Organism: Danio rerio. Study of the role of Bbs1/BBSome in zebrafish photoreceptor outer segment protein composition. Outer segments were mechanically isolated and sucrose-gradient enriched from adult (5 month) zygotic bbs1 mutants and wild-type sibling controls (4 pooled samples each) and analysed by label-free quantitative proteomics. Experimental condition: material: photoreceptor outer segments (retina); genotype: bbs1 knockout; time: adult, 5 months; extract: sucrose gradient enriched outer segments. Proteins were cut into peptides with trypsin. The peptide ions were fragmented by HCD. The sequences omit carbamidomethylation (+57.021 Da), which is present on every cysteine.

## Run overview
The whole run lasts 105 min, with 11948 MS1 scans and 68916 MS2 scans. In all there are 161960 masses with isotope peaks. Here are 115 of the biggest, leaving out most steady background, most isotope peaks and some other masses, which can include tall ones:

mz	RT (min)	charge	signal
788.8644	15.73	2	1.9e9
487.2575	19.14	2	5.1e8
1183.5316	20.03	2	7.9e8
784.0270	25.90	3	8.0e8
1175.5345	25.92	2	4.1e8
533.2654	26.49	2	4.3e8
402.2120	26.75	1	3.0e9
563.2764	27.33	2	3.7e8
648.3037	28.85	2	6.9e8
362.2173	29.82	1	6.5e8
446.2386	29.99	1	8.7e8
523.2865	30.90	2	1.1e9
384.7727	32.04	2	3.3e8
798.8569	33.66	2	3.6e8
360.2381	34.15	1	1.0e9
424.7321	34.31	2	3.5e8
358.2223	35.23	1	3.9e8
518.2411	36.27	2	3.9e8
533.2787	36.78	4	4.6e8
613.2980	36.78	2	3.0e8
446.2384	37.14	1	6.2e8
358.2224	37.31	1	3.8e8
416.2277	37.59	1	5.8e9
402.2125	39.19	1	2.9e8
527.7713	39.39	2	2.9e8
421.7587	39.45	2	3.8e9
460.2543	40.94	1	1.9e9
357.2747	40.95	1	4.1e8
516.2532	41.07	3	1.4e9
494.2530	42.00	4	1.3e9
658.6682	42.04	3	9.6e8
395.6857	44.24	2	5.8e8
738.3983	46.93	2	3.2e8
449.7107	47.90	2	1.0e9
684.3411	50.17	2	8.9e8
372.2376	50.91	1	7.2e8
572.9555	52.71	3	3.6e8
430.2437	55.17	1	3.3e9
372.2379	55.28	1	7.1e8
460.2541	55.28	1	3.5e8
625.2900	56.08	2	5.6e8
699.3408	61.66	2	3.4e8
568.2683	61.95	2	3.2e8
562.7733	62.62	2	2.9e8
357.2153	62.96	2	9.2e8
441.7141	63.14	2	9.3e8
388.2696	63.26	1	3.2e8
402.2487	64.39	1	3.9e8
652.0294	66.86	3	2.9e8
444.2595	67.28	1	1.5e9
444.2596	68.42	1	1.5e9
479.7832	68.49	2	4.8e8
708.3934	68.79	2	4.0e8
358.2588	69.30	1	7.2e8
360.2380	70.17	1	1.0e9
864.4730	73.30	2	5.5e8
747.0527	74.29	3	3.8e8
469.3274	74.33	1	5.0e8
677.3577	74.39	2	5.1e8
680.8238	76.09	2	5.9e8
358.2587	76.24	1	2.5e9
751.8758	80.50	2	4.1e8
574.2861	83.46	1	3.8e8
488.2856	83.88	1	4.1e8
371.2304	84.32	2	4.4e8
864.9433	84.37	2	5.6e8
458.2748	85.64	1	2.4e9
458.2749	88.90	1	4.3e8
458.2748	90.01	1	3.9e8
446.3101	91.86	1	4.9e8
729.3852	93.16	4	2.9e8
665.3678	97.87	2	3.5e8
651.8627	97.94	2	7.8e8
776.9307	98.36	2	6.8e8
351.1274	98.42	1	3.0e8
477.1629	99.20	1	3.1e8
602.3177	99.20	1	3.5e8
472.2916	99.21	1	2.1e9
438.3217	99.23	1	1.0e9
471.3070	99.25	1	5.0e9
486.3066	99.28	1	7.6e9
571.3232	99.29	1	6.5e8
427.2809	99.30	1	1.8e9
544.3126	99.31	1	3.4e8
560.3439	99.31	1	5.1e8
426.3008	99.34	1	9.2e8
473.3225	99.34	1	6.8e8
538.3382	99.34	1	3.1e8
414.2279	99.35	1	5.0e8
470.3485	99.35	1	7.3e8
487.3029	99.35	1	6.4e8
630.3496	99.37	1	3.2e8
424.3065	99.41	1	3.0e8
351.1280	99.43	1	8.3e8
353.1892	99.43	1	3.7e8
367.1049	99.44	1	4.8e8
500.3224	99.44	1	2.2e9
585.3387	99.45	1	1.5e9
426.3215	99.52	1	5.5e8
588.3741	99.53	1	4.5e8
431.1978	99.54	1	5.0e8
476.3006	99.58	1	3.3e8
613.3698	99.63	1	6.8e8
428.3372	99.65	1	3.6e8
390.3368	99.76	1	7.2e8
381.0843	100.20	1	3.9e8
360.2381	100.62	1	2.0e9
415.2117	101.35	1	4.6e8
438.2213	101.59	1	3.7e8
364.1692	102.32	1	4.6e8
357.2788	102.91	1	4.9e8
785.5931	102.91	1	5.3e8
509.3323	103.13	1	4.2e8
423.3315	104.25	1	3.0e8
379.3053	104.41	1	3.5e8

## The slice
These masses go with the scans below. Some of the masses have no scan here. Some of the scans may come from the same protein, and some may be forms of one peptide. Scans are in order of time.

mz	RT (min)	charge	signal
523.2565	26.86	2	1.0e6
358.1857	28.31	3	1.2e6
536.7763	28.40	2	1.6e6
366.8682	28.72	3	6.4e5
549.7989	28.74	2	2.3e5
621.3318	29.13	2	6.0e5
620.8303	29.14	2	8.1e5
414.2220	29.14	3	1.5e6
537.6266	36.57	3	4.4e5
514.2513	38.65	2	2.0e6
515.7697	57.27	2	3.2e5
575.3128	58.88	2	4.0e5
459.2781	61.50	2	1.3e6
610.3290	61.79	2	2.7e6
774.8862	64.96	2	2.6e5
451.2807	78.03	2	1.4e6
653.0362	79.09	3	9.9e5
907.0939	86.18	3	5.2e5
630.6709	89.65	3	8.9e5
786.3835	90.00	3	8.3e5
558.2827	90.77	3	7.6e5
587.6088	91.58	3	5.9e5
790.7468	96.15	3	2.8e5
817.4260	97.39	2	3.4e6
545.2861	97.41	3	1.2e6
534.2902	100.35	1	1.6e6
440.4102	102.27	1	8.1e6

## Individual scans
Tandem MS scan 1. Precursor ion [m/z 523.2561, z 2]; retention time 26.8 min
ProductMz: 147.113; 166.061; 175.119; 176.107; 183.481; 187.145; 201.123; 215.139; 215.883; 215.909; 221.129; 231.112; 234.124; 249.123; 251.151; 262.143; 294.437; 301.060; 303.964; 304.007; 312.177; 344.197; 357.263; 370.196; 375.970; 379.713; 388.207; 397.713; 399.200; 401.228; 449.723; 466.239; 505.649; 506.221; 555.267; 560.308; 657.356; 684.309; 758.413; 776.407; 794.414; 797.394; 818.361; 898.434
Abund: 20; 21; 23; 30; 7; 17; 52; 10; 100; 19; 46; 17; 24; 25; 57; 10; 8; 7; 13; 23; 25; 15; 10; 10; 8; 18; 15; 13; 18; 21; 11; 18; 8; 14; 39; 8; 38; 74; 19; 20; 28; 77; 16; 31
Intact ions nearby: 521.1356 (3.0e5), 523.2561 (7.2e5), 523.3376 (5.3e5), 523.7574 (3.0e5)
What it could be:
1. FTIENEHR 99%
Identified fragments: 175.12 = y1, 312.18 = y2, 555.27 = y4, 684.31 = y5, 797.39 = y6, 399.20 = y6(2+), 898.43 = y7, 449.72 = y7(2+), 249.12 = b2, 231.11 = b2-H2O, 344.20 = b3-H2O, 221.13 = a2

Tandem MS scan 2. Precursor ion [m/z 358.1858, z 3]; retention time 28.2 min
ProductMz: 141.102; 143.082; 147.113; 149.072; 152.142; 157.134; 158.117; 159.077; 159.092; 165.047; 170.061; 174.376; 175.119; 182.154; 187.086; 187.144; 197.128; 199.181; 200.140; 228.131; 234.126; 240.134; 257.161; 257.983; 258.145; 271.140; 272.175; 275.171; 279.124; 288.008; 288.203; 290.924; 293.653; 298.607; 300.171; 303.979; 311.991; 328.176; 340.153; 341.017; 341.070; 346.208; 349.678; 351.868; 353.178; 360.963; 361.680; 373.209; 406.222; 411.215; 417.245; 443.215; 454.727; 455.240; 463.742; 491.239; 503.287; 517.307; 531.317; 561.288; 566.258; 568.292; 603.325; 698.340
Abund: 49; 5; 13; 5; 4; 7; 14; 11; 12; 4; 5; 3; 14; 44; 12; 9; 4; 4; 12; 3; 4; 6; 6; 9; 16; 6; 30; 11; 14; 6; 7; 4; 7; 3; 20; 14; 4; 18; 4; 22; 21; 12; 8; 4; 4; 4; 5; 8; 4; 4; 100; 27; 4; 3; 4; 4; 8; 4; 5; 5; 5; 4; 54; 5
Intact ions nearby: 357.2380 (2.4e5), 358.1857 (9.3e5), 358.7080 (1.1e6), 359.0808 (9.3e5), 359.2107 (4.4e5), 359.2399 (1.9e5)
What it could be:
1. FNLHSTPEK 80%
Identified fragments: 147.11 = y1, 373.21 = y3, 561.29 = y5, 349.68 = y6(2+), 406.22 = y7(2+), 258.15 = y2-H2O, 454.73 = y8-NH3(2+), 234.13 = a2

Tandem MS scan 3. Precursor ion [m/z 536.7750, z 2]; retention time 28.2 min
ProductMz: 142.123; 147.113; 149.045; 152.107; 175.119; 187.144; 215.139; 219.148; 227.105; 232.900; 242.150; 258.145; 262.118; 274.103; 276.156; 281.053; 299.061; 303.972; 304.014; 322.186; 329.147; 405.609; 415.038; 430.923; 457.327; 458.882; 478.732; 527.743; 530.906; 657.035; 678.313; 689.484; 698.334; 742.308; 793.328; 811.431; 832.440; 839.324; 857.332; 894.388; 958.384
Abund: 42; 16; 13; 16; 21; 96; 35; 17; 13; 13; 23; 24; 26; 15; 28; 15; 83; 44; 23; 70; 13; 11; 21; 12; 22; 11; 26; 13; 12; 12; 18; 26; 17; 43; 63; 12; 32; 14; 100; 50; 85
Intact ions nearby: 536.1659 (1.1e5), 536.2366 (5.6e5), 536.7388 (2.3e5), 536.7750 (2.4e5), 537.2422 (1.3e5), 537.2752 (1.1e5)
What it could be:
1. FNLHSTPEK 65%
Identified fragments: 147.11 = y1, 276.16 = y2, 811.43 = y7, 262.12 = b2, 258.15 = y2-H2O

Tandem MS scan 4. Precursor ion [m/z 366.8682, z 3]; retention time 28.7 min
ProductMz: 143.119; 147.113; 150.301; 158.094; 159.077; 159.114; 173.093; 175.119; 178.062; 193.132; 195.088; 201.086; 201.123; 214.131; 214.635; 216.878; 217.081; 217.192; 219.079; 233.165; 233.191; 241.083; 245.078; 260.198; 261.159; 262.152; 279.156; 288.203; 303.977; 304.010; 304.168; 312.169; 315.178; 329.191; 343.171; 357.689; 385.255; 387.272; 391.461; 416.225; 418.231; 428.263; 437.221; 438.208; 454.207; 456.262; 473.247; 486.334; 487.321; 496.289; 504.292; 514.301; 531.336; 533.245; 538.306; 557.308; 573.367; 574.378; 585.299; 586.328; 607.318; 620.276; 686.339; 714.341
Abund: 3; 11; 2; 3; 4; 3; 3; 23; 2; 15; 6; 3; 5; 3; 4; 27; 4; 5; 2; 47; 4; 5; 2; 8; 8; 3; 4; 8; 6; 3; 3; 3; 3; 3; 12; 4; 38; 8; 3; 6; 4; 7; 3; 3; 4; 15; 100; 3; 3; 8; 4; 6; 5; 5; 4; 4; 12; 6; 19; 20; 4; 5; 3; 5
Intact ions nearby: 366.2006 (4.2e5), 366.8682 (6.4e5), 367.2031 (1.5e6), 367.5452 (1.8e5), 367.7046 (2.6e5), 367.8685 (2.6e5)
What it could be:
1. GRELEEPIR 99%
Identified fragments: 175.12 = y1, 288.20 = y2, 385.26 = y3, 193.13 = y3(2+), 514.30 = y4, 214.13 = b2, 343.17 = b3, 456.26 = b4, 585.30 = b5, 714.34 = b6, 158.09 = y1-NH3, 496.29 = y4-H2O, 315.18 = a3, 428.26 = a4, 557.31 = a5

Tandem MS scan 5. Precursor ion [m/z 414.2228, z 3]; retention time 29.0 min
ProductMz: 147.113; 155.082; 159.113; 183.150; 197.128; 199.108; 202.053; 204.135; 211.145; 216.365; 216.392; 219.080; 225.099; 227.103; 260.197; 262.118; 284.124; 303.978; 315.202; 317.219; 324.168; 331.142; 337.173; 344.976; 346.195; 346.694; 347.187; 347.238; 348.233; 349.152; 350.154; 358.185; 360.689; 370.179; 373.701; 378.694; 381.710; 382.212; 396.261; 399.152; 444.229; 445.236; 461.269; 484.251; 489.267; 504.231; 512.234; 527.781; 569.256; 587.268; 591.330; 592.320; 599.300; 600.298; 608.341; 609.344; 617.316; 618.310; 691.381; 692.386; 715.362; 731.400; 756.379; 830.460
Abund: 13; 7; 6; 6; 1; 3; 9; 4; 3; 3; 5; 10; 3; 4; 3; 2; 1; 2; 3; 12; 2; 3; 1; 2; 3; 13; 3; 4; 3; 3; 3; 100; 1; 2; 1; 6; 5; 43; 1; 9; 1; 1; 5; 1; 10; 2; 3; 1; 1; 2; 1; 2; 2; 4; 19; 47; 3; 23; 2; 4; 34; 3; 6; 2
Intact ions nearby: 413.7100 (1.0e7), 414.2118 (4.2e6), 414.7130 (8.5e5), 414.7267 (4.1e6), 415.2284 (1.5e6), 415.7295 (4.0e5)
What it could be:
1. SVSHVIEEGGVK 90%
Identified fragments: 147.11 = y1, 489.27 = y5, 618.31 = y6, 731.40 = y7, 830.46 = y8, 527.78 = y10(2+), 600.30 = y6-H2O, 159.11 = a2

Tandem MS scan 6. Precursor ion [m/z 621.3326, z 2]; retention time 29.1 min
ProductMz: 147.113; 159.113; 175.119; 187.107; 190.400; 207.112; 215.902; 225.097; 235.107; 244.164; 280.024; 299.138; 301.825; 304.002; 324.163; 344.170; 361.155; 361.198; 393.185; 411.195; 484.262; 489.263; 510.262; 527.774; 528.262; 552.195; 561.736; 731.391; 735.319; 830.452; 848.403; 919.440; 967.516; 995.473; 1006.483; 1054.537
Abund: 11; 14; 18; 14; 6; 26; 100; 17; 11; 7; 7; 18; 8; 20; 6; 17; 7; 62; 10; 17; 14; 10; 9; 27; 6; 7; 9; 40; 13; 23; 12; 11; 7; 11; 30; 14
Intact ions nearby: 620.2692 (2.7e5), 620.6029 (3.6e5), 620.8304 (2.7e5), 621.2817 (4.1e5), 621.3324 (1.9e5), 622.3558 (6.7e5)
What it could be:
1. SVSHVIEEGGVK picked at isotope +1 99%
Identified fragments: 147.11 = y1, 489.26 = y5, 731.39 = y7, 830.45 = y8, 967.52 = y9, 484.26 = y9(2+), 1054.54 = y10, 527.77 = y10(2+), 187.11 = b2, 411.20 = b4, 510.26 = b5, 995.47 = b10, 393.19 = b4-H2O, 159.11 = a2, 324.16 = int(VSH)

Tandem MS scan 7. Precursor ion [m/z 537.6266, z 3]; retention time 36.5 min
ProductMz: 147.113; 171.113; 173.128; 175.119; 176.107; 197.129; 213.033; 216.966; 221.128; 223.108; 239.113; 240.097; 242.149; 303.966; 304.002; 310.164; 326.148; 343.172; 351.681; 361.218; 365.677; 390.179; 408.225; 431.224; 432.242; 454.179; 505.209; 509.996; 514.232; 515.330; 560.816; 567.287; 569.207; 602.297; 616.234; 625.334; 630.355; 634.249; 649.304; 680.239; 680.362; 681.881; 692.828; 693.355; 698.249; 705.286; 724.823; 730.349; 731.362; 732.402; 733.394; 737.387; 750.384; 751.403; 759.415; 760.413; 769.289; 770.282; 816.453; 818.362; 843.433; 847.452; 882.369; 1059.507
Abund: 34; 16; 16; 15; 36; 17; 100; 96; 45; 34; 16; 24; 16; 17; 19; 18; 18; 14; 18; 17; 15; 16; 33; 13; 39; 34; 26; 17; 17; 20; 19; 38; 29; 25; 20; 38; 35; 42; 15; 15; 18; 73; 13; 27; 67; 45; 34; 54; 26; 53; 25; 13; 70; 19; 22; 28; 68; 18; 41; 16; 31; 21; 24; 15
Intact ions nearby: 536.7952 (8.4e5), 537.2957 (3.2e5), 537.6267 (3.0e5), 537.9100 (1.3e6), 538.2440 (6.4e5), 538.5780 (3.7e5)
What it could be:
1. FTIENEHRQPVLK 80%
Identified fragments: 147.11 = y1, 560.82 = y9(2+), 625.33 = y10(2+), 681.88 = y11(2+), 732.40 = y12(2+), 221.13 = a2

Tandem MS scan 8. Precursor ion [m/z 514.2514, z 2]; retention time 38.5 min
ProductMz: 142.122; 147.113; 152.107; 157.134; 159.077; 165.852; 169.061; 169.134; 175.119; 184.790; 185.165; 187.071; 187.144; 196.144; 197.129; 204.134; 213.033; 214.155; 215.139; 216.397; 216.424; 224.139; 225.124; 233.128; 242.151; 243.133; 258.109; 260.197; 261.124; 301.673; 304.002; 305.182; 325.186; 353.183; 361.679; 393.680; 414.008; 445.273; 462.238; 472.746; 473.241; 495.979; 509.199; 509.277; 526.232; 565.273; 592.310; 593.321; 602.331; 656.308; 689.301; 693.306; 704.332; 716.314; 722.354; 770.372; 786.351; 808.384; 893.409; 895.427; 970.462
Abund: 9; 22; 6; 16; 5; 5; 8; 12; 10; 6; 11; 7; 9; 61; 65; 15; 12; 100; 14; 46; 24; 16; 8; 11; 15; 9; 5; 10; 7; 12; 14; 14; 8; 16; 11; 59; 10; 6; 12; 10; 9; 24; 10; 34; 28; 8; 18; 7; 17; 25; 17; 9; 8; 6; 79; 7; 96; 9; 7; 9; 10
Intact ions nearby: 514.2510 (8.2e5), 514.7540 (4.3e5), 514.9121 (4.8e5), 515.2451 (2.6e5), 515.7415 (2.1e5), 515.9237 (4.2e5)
What it could be:
1. EGALM(ox)GFTGK picked at isotope +1 90%
Identified fragments: 147.11 = y1, 204.13 = y2, 305.18 = y3, 509.28 = y5, 656.31 = y6, 187.07 = b2, 258.11 = b3, 592.31 = y6-CH4SO, 169.06 = b2-H2O, 353.18 = b4-H2O, 159.08 = a2

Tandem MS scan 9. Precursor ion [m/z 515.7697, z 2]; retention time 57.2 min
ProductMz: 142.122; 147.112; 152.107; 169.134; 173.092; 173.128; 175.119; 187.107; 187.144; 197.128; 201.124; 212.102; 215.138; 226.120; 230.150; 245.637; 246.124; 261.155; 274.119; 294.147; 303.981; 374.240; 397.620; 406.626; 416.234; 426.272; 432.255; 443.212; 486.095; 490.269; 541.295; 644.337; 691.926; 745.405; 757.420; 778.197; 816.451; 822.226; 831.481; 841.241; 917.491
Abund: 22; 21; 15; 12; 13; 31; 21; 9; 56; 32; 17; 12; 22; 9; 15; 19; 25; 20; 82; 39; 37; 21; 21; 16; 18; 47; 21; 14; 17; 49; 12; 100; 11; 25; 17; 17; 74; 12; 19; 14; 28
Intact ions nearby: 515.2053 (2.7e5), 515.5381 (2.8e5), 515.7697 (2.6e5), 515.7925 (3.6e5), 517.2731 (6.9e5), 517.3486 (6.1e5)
What it could be:
1. SWIPDGTVR 95%
Identified fragments: 175.12 = y1, 432.26 = y4, 644.34 = y6, 757.42 = y7, 274.12 = b2, 246.12 = a2

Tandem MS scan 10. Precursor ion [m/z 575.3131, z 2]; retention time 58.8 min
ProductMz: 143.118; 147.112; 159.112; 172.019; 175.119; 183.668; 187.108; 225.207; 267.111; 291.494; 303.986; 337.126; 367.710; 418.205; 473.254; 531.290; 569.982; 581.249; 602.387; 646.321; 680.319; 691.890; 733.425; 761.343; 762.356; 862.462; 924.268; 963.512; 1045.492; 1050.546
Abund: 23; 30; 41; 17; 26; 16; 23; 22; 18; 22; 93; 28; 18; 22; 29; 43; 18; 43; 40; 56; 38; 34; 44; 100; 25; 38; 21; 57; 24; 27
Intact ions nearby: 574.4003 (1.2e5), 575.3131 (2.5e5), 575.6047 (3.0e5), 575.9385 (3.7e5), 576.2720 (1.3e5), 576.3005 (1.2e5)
What it could be:
1. VSTEMTLAGIK 99%
Identified fragments: 147.11 = y1, 602.39 = y6, 733.43 = y7, 862.46 = y8, 963.51 = y9, 1050.55 = y10, 187.11 = b2, 762.36 = b7, 473.25 = y9-H2O(2+), 159.11 = a2
Probably co-isolated: HEWQVNGLDDIQDR [z=3] - 175.12 = y1, 418.21 = y3, 531.29 = y4, 761.34 = y6, 1045.49 = y9

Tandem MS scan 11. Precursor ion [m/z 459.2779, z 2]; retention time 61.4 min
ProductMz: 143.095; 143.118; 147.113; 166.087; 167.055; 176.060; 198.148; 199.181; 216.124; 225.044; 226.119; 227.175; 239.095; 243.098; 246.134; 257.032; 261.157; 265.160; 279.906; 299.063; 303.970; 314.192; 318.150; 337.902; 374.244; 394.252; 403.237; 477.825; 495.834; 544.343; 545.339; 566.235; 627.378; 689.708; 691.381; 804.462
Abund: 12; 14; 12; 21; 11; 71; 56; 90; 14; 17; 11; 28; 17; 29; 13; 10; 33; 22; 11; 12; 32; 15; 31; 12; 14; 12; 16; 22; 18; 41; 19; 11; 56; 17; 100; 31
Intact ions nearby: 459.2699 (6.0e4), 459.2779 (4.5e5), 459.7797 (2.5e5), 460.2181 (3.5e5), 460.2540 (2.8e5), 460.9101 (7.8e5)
What it could be:
1. LLM(ox)GLLNK 99%
Identified fragments: 147.11 = y1, 261.16 = y2, 374.24 = y3, 544.34 = y5, 691.38 = y6, 804.46 = y7, 227.18 = b2, 627.38 = y6-CH4SO, 199.18 = a2, 318.15 = int(LM(ox)G)

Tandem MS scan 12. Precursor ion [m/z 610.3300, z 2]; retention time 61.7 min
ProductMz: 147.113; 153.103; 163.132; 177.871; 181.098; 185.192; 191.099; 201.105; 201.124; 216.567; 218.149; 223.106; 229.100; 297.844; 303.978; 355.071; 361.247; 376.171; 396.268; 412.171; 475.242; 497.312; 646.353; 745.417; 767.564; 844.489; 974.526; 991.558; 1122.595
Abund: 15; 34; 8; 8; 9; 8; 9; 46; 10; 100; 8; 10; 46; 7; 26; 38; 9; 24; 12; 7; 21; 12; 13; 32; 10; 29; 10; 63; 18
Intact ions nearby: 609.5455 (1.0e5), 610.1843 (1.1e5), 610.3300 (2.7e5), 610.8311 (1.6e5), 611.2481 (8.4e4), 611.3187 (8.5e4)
What it could be:
1. PMFVVNTNVAK 99%
Identified fragments: 147.11 = y1, 218.15 = y2, 646.35 = y6, 745.42 = y7, 844.49 = y8, 991.56 = y9, 1122.60 = y10, 229.10 = b2, 376.17 = b3, 475.24 = b4, 201.12 = y2-NH3, 974.53 = y9-NH3, 201.11 = a2

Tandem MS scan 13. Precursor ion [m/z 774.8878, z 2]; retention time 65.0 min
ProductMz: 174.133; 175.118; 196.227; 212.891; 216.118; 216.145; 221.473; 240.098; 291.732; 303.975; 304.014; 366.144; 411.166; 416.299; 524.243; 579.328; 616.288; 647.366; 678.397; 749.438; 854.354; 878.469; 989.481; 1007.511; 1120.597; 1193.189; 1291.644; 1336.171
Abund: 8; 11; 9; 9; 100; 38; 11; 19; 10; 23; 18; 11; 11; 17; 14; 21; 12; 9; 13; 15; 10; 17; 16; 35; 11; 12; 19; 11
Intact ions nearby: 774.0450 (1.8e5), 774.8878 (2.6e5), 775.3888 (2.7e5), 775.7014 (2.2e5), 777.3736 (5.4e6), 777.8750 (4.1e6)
What it could be:
1. EQGNIEEAVQLYR 99%
Identified fragments: 175.12 = y1, 579.33 = y4, 678.40 = y5, 749.44 = y6, 878.47 = y7, 1007.51 = y8, 1120.60 = y9, 1291.64 = y11, 240.10 = b2-H2O, 411.17 = b4-H2O, 524.24 = b5-H2O, 854.35 = b8-NH3

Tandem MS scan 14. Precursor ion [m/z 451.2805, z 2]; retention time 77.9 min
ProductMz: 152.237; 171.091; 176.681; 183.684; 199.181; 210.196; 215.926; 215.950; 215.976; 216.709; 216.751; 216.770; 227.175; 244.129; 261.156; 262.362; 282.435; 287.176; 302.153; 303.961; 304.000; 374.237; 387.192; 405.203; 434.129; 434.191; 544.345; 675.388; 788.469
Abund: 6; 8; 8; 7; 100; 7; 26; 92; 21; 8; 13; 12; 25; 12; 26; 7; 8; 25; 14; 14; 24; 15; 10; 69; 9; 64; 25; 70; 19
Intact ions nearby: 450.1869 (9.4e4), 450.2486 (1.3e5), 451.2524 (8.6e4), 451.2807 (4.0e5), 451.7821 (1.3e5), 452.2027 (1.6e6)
Compared with scan 11, this peptide measures about 15.99 Da lighter. The peaks in common include that scan's b2, y2, y3 and y5. Shifted by that mass: scan 11's y6 to 675.39, y7 to 788.47.
What it could be:
1. LLMGLLNK 99%
Identified fragments: 261.16 = y2, 374.24 = y3, 544.35 = y5, 675.39 = y6, 788.47 = y7, 227.18 = b2, 244.13 = y2-NH3, 199.18 = a2, 302.15 = int(LMG)

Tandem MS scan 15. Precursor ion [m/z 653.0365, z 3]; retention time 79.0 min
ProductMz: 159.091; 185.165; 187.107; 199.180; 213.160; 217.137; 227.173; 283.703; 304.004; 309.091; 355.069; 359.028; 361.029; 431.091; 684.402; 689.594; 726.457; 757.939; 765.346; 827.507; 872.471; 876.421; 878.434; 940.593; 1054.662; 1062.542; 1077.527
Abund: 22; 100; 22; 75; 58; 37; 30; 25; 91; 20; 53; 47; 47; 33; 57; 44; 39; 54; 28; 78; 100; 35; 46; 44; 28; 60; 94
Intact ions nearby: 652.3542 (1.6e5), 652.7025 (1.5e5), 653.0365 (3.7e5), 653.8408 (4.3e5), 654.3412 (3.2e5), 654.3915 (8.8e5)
What it could be:
1. VLDNFGQEIITVNRPLK picked at isotope +1 90%
Identified fragments: 726.46 = y6, 827.51 = y7, 940.59 = y8, 684.40 = y12(2+), 757.94 = y13(2+), 872.47 = y15(2+), 213.16 = b2, 185.17 = a2

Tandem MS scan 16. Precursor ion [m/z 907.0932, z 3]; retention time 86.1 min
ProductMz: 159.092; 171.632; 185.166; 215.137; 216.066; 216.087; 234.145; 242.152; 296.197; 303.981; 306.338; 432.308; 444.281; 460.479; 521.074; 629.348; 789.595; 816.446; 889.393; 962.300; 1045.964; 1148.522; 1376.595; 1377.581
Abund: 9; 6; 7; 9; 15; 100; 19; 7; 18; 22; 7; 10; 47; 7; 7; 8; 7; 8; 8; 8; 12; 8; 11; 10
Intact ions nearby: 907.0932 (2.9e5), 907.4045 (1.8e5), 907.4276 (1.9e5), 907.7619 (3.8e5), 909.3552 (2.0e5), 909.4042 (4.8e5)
What it could be:
1. LTVVDTPGFGDQINNDNCWEPISK 90%
Identified fragments: 234.15 = y2, 444.28 = y4, 1148.52 = y9, 1376.60 = y11, 1045.96 = y18(2+), 215.14 = b2, 629.35 = b6, 296.20 = b3-H2O, 159.09 = imm(W)

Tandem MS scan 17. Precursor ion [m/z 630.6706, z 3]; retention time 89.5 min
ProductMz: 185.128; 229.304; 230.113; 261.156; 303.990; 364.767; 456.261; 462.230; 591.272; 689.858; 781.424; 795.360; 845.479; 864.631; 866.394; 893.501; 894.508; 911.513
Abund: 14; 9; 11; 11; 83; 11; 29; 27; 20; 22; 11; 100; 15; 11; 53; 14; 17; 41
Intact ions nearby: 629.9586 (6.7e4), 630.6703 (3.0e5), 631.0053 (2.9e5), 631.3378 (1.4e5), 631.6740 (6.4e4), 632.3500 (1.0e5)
What it could be:
1. QKVELIEALAGFESNNK 90%
Identified fragments: 261.16 = y2, 462.23 = y4, 591.27 = y5, 795.36 = y7, 866.39 = y8, 911.51 = b8, 456.26 = b8(2+), 893.50 = b8-H2O, 185.13 = int(AL)

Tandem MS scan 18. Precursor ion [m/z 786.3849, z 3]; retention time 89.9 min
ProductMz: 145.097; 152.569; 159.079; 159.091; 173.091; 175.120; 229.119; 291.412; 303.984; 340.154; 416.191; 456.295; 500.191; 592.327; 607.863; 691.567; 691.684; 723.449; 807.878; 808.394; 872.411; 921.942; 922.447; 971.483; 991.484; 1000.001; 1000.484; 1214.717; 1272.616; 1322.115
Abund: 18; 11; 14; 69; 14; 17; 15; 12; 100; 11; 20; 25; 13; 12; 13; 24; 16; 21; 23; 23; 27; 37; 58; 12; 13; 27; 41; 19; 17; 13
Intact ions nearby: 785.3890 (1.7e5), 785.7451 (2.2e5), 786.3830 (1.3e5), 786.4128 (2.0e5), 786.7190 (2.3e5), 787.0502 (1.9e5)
What it could be:
1. TAWGVVEVENPNHCEFSLLR 90%
Identified fragments: 175.12 = y1, 1272.62 = y10, 807.88 = y13(2+), 872.41 = y14(2+), 921.94 = y15(2+), 1000.00 = y17(2+), 173.09 = b2, 416.19 = b4, 971.48 = b9, 991.48 = y17-NH3(2+), 145.10 = a2, 229.12 = int(VE), 159.09 = imm(W), 922.45 = y15(2+) iso1

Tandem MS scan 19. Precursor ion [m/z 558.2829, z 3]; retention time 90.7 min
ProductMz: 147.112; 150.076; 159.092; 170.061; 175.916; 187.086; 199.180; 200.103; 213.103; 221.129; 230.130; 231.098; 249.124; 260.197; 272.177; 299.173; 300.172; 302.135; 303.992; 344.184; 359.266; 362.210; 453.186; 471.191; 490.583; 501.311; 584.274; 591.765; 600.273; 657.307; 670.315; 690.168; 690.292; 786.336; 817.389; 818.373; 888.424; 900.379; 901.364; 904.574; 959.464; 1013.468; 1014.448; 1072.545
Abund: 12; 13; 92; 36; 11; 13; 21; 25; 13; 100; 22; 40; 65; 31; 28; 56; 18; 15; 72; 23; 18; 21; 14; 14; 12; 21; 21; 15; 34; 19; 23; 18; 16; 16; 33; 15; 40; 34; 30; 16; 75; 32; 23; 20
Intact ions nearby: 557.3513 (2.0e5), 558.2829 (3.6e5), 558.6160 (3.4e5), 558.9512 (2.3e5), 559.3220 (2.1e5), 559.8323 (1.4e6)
What it could be:
1. WATELIAAFEEHQK 90%
Identified fragments: 147.11 = y1, 670.32 = y5, 817.39 = y6, 888.42 = y7, 959.46 = y8, 1072.55 = y9, 230.13 = a2, 302.14 = int(ATE), 344.18 = int(TEL), 159.09 = imm(W)
Probably co-isolated: TFLIWINEEDHTR [z=3] - 249.12 = b2, 362.21 = b3, 786.34 = y6, 900.38 = y7, 1013.47 = y8

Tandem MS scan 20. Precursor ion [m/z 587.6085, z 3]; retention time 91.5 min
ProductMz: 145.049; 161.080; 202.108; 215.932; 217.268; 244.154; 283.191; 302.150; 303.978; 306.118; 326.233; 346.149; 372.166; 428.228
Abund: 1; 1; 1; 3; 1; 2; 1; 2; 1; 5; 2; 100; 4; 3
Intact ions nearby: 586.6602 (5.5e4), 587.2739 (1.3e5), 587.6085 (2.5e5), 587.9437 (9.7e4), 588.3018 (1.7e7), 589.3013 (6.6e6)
What it could be: unidentified

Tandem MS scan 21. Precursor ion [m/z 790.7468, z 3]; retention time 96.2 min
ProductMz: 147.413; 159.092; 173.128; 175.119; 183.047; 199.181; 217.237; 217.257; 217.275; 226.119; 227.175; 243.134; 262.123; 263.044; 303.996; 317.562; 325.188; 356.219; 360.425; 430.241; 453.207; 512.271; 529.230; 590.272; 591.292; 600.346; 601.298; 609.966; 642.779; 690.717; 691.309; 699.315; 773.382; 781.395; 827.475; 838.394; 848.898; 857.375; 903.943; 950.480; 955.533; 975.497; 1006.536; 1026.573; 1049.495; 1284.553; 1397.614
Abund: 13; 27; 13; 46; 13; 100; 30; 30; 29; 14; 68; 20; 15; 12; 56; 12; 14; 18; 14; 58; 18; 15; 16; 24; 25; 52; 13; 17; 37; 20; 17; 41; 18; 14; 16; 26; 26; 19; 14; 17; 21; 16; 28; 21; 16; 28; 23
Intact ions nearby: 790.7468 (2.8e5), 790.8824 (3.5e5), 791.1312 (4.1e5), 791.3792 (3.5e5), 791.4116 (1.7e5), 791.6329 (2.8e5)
What it could be:
1. FPAVGEPNIQQYAQNLGLPASR 90%
Identified fragments: 175.12 = y1, 430.24 = y4, 600.35 = y6, 827.48 = y8, 955.53 = y9, 1026.57 = y10, 601.30 = b6

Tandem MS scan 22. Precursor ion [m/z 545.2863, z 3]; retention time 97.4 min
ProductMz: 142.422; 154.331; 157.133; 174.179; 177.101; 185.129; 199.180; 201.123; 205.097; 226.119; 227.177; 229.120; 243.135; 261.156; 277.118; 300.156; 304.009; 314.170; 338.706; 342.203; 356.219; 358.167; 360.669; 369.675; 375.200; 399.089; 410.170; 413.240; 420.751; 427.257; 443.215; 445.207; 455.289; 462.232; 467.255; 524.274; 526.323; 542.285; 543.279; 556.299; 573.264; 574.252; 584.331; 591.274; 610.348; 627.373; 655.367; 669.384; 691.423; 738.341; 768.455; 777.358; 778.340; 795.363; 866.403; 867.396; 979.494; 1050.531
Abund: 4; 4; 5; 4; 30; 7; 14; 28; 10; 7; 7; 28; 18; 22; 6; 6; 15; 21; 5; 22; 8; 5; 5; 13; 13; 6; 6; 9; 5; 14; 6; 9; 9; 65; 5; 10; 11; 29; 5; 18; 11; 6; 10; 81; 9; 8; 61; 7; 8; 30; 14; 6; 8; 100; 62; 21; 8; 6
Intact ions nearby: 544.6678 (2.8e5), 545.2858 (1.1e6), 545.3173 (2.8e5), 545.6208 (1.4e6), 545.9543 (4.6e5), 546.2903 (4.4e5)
Compared with scan 17, this peptide measures about 256.15 Da lighter. Shared peaks include scan 17's y2, y4, y5, y7 and y8. Shifted by that mass: scan 17's b8 to 655.37 (b6 here).
What it could be:
1. VELIEALAGFESNNK 99%
Identified fragments: 261.16 = y2, 375.20 = y3, 462.23 = y4, 591.27 = y5, 738.34 = y6, 369.68 = y6(2+), 795.36 = y7, 866.40 = y8, 979.49 = y9, 1050.53 = y10, 229.12 = b2, 342.20 = b3, 455.29 = b4, 584.33 = b5, 655.37 = b6, 768.46 = b7, 445.21 = y4-NH3, 573.26 = y5-H2O, 574.25 = y5-NH3, 360.67 = y6-H2O(2+), 777.36 = y7-H2O, 778.34 = y7-NH3, 201.12 = a2, 627.37 = a6, 157.13 = int(AL-CO), 177.10 = int(GF-CO), 185.13 = int(AL), 199.18 = int(LI-CO), 205.10 = int(GF), 227.18 = int(LI), 243.14 = int(EL), 277.12 = int(FE), 314.17 = int(IEA), 356.22 = int(ELI), 427.26 = int(LIEA)

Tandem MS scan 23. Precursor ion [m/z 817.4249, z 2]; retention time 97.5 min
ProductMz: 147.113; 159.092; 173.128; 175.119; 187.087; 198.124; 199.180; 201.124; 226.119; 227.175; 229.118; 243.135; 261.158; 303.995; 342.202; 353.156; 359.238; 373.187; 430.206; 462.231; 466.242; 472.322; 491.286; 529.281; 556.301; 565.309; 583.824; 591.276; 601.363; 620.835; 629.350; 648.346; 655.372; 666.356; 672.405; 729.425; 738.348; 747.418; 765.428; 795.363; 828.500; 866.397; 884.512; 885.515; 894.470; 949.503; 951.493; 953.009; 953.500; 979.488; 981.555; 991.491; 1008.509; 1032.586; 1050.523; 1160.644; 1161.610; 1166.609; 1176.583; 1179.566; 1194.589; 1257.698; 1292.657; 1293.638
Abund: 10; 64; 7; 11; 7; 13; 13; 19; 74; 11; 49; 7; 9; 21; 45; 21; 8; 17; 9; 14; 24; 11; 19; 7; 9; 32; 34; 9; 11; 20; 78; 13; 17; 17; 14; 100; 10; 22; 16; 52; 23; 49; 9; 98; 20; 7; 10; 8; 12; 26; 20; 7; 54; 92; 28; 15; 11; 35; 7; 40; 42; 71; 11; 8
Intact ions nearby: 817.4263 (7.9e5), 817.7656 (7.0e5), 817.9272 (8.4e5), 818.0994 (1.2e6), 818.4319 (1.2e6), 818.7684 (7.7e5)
Same neutral mass as scan 22, at another charge and at about the same time. Shared peaks include that scan's y2, y4, y5, y6, y7, y8, y9 and y10.
What it could be:
1. VELIEALAGFESNNK 99%
Identified fragments: 147.11 = y1, 261.16 = y2, 462.23 = y4, 591.28 = y5, 738.35 = y6, 795.36 = y7, 866.40 = y8, 979.49 = y9, 1050.52 = y10, 1179.57 = y11, 1292.66 = y12, 229.12 = b2, 342.20 = b3, 655.37 = b6, 201.12 = a2
Probably co-isolated: TNHLVTVEGGWPQFGVGAEILAR [z=3] - 175.12 = y1, 353.16 = b3, 359.24 = y3, 466.24 = b4, 472.32 = y4, 565.31 = b5, 601.36 = y5, 666.36 = b6, 672.41 = y6, 729.43 = y7, 765.43 = b7, 828.50 = y8, 885.52 = y9, 894.47 = b8, 951.49 = b9, 1008.51 = b10, 1032.59 = y10, 1160.64 = y11, 1194.59 = b11, 1257.70 = y12

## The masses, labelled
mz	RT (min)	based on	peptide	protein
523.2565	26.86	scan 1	FTIENEHR	si:ch73-206p6.1
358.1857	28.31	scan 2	FNLHSTPEK (uncertain)	sacm1la, if the peptide is right
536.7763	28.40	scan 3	FNLHSTPEK (uncertain)	sacm1la, if the peptide is right
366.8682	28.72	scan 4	GRELEEPIR	clybl
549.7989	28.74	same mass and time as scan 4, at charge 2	GRELEEPIR	clybl
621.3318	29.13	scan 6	SVSHVIEEGGVK picked at isotope +1	septin3
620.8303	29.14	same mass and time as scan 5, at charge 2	SVSHVIEEGGVK	septin3
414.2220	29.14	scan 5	SVSHVIEEGGVK	septin3
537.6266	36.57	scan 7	FTIENEHRQPVLK (uncertain)	si:ch73-206p6.1, if the peptide is right
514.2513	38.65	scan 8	EGALM(ox)GFTGK picked at isotope +1	clybl
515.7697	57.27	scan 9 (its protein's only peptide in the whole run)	SWIPDGTVR	rab27a (rests on one peptide)
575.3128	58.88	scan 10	VSTEMTLAGIK	sacm1la
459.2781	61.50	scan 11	LLM(ox)GLLNK	mif
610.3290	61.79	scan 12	PMFVVNTNVAK	mif
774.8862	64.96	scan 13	EQGNIEEAVQLYR	ogt.1
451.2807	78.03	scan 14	LLMGLLNK	mif
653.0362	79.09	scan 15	VLDNFGQEIITVNRPLK picked at isotope +1	si:ch73-206p6.1
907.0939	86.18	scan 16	LTVVDTPGFGDQINNDNCWEPISK	septin3
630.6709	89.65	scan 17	QKVELIEALAGFESNNK	si:ch73-206p6.1
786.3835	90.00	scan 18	TAWGVVEVENPNHCEFSLLR	septin3
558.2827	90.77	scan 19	WATELIAAFEEHQK	clybl
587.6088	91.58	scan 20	unknown	-
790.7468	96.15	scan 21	FPAVGEPNIQQYAQNLGLPASR	ogt.1
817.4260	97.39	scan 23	VELIEALAGFESNNK	si:ch73-206p6.1
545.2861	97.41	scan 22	VELIEALAGFESNNK	si:ch73-206p6.1
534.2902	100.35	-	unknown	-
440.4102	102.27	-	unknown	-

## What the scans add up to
- Scans 1, 15, 17, 22 and 23: 4 peptides of Phospholipid scramblase (si:ch73-206p6.1, X1WGC6). These scans cover residues 34-50, 86-102 and 139-146 of its 230 residues. Scan 7 may belong here too.
- Scans 4, 8 and 19: 3 peptides of Citramalyl-CoA lyase, mitochondrial (clybl, Q1JPT8). These scans cover residues 160-168, 263-272 and 296-309 of its 343 residues.
- Scans 5, 6, 16 and 18: 3 peptides of Neuronal-specific septin-3 (septin3, A2BGU8). These scans cover residues 119-130, 133-156 and 293-312 of its 361 residues.
- Scans 11, 12 and 14: 2 peptides of Macrophage migration inhibitory factor (mif, Q0ZBR7). These scans cover residues 2-12 and 79-86 of its 115 residues.
- Scans 13 and 21: 2 peptides of UDP-N-acetylglucosamine--peptide N-acetylglucosaminyltransferase 110 kDa subunit (ogt.1, Q5GA12). These scans cover residues 329-341 and 882-903 of its 1052 residues.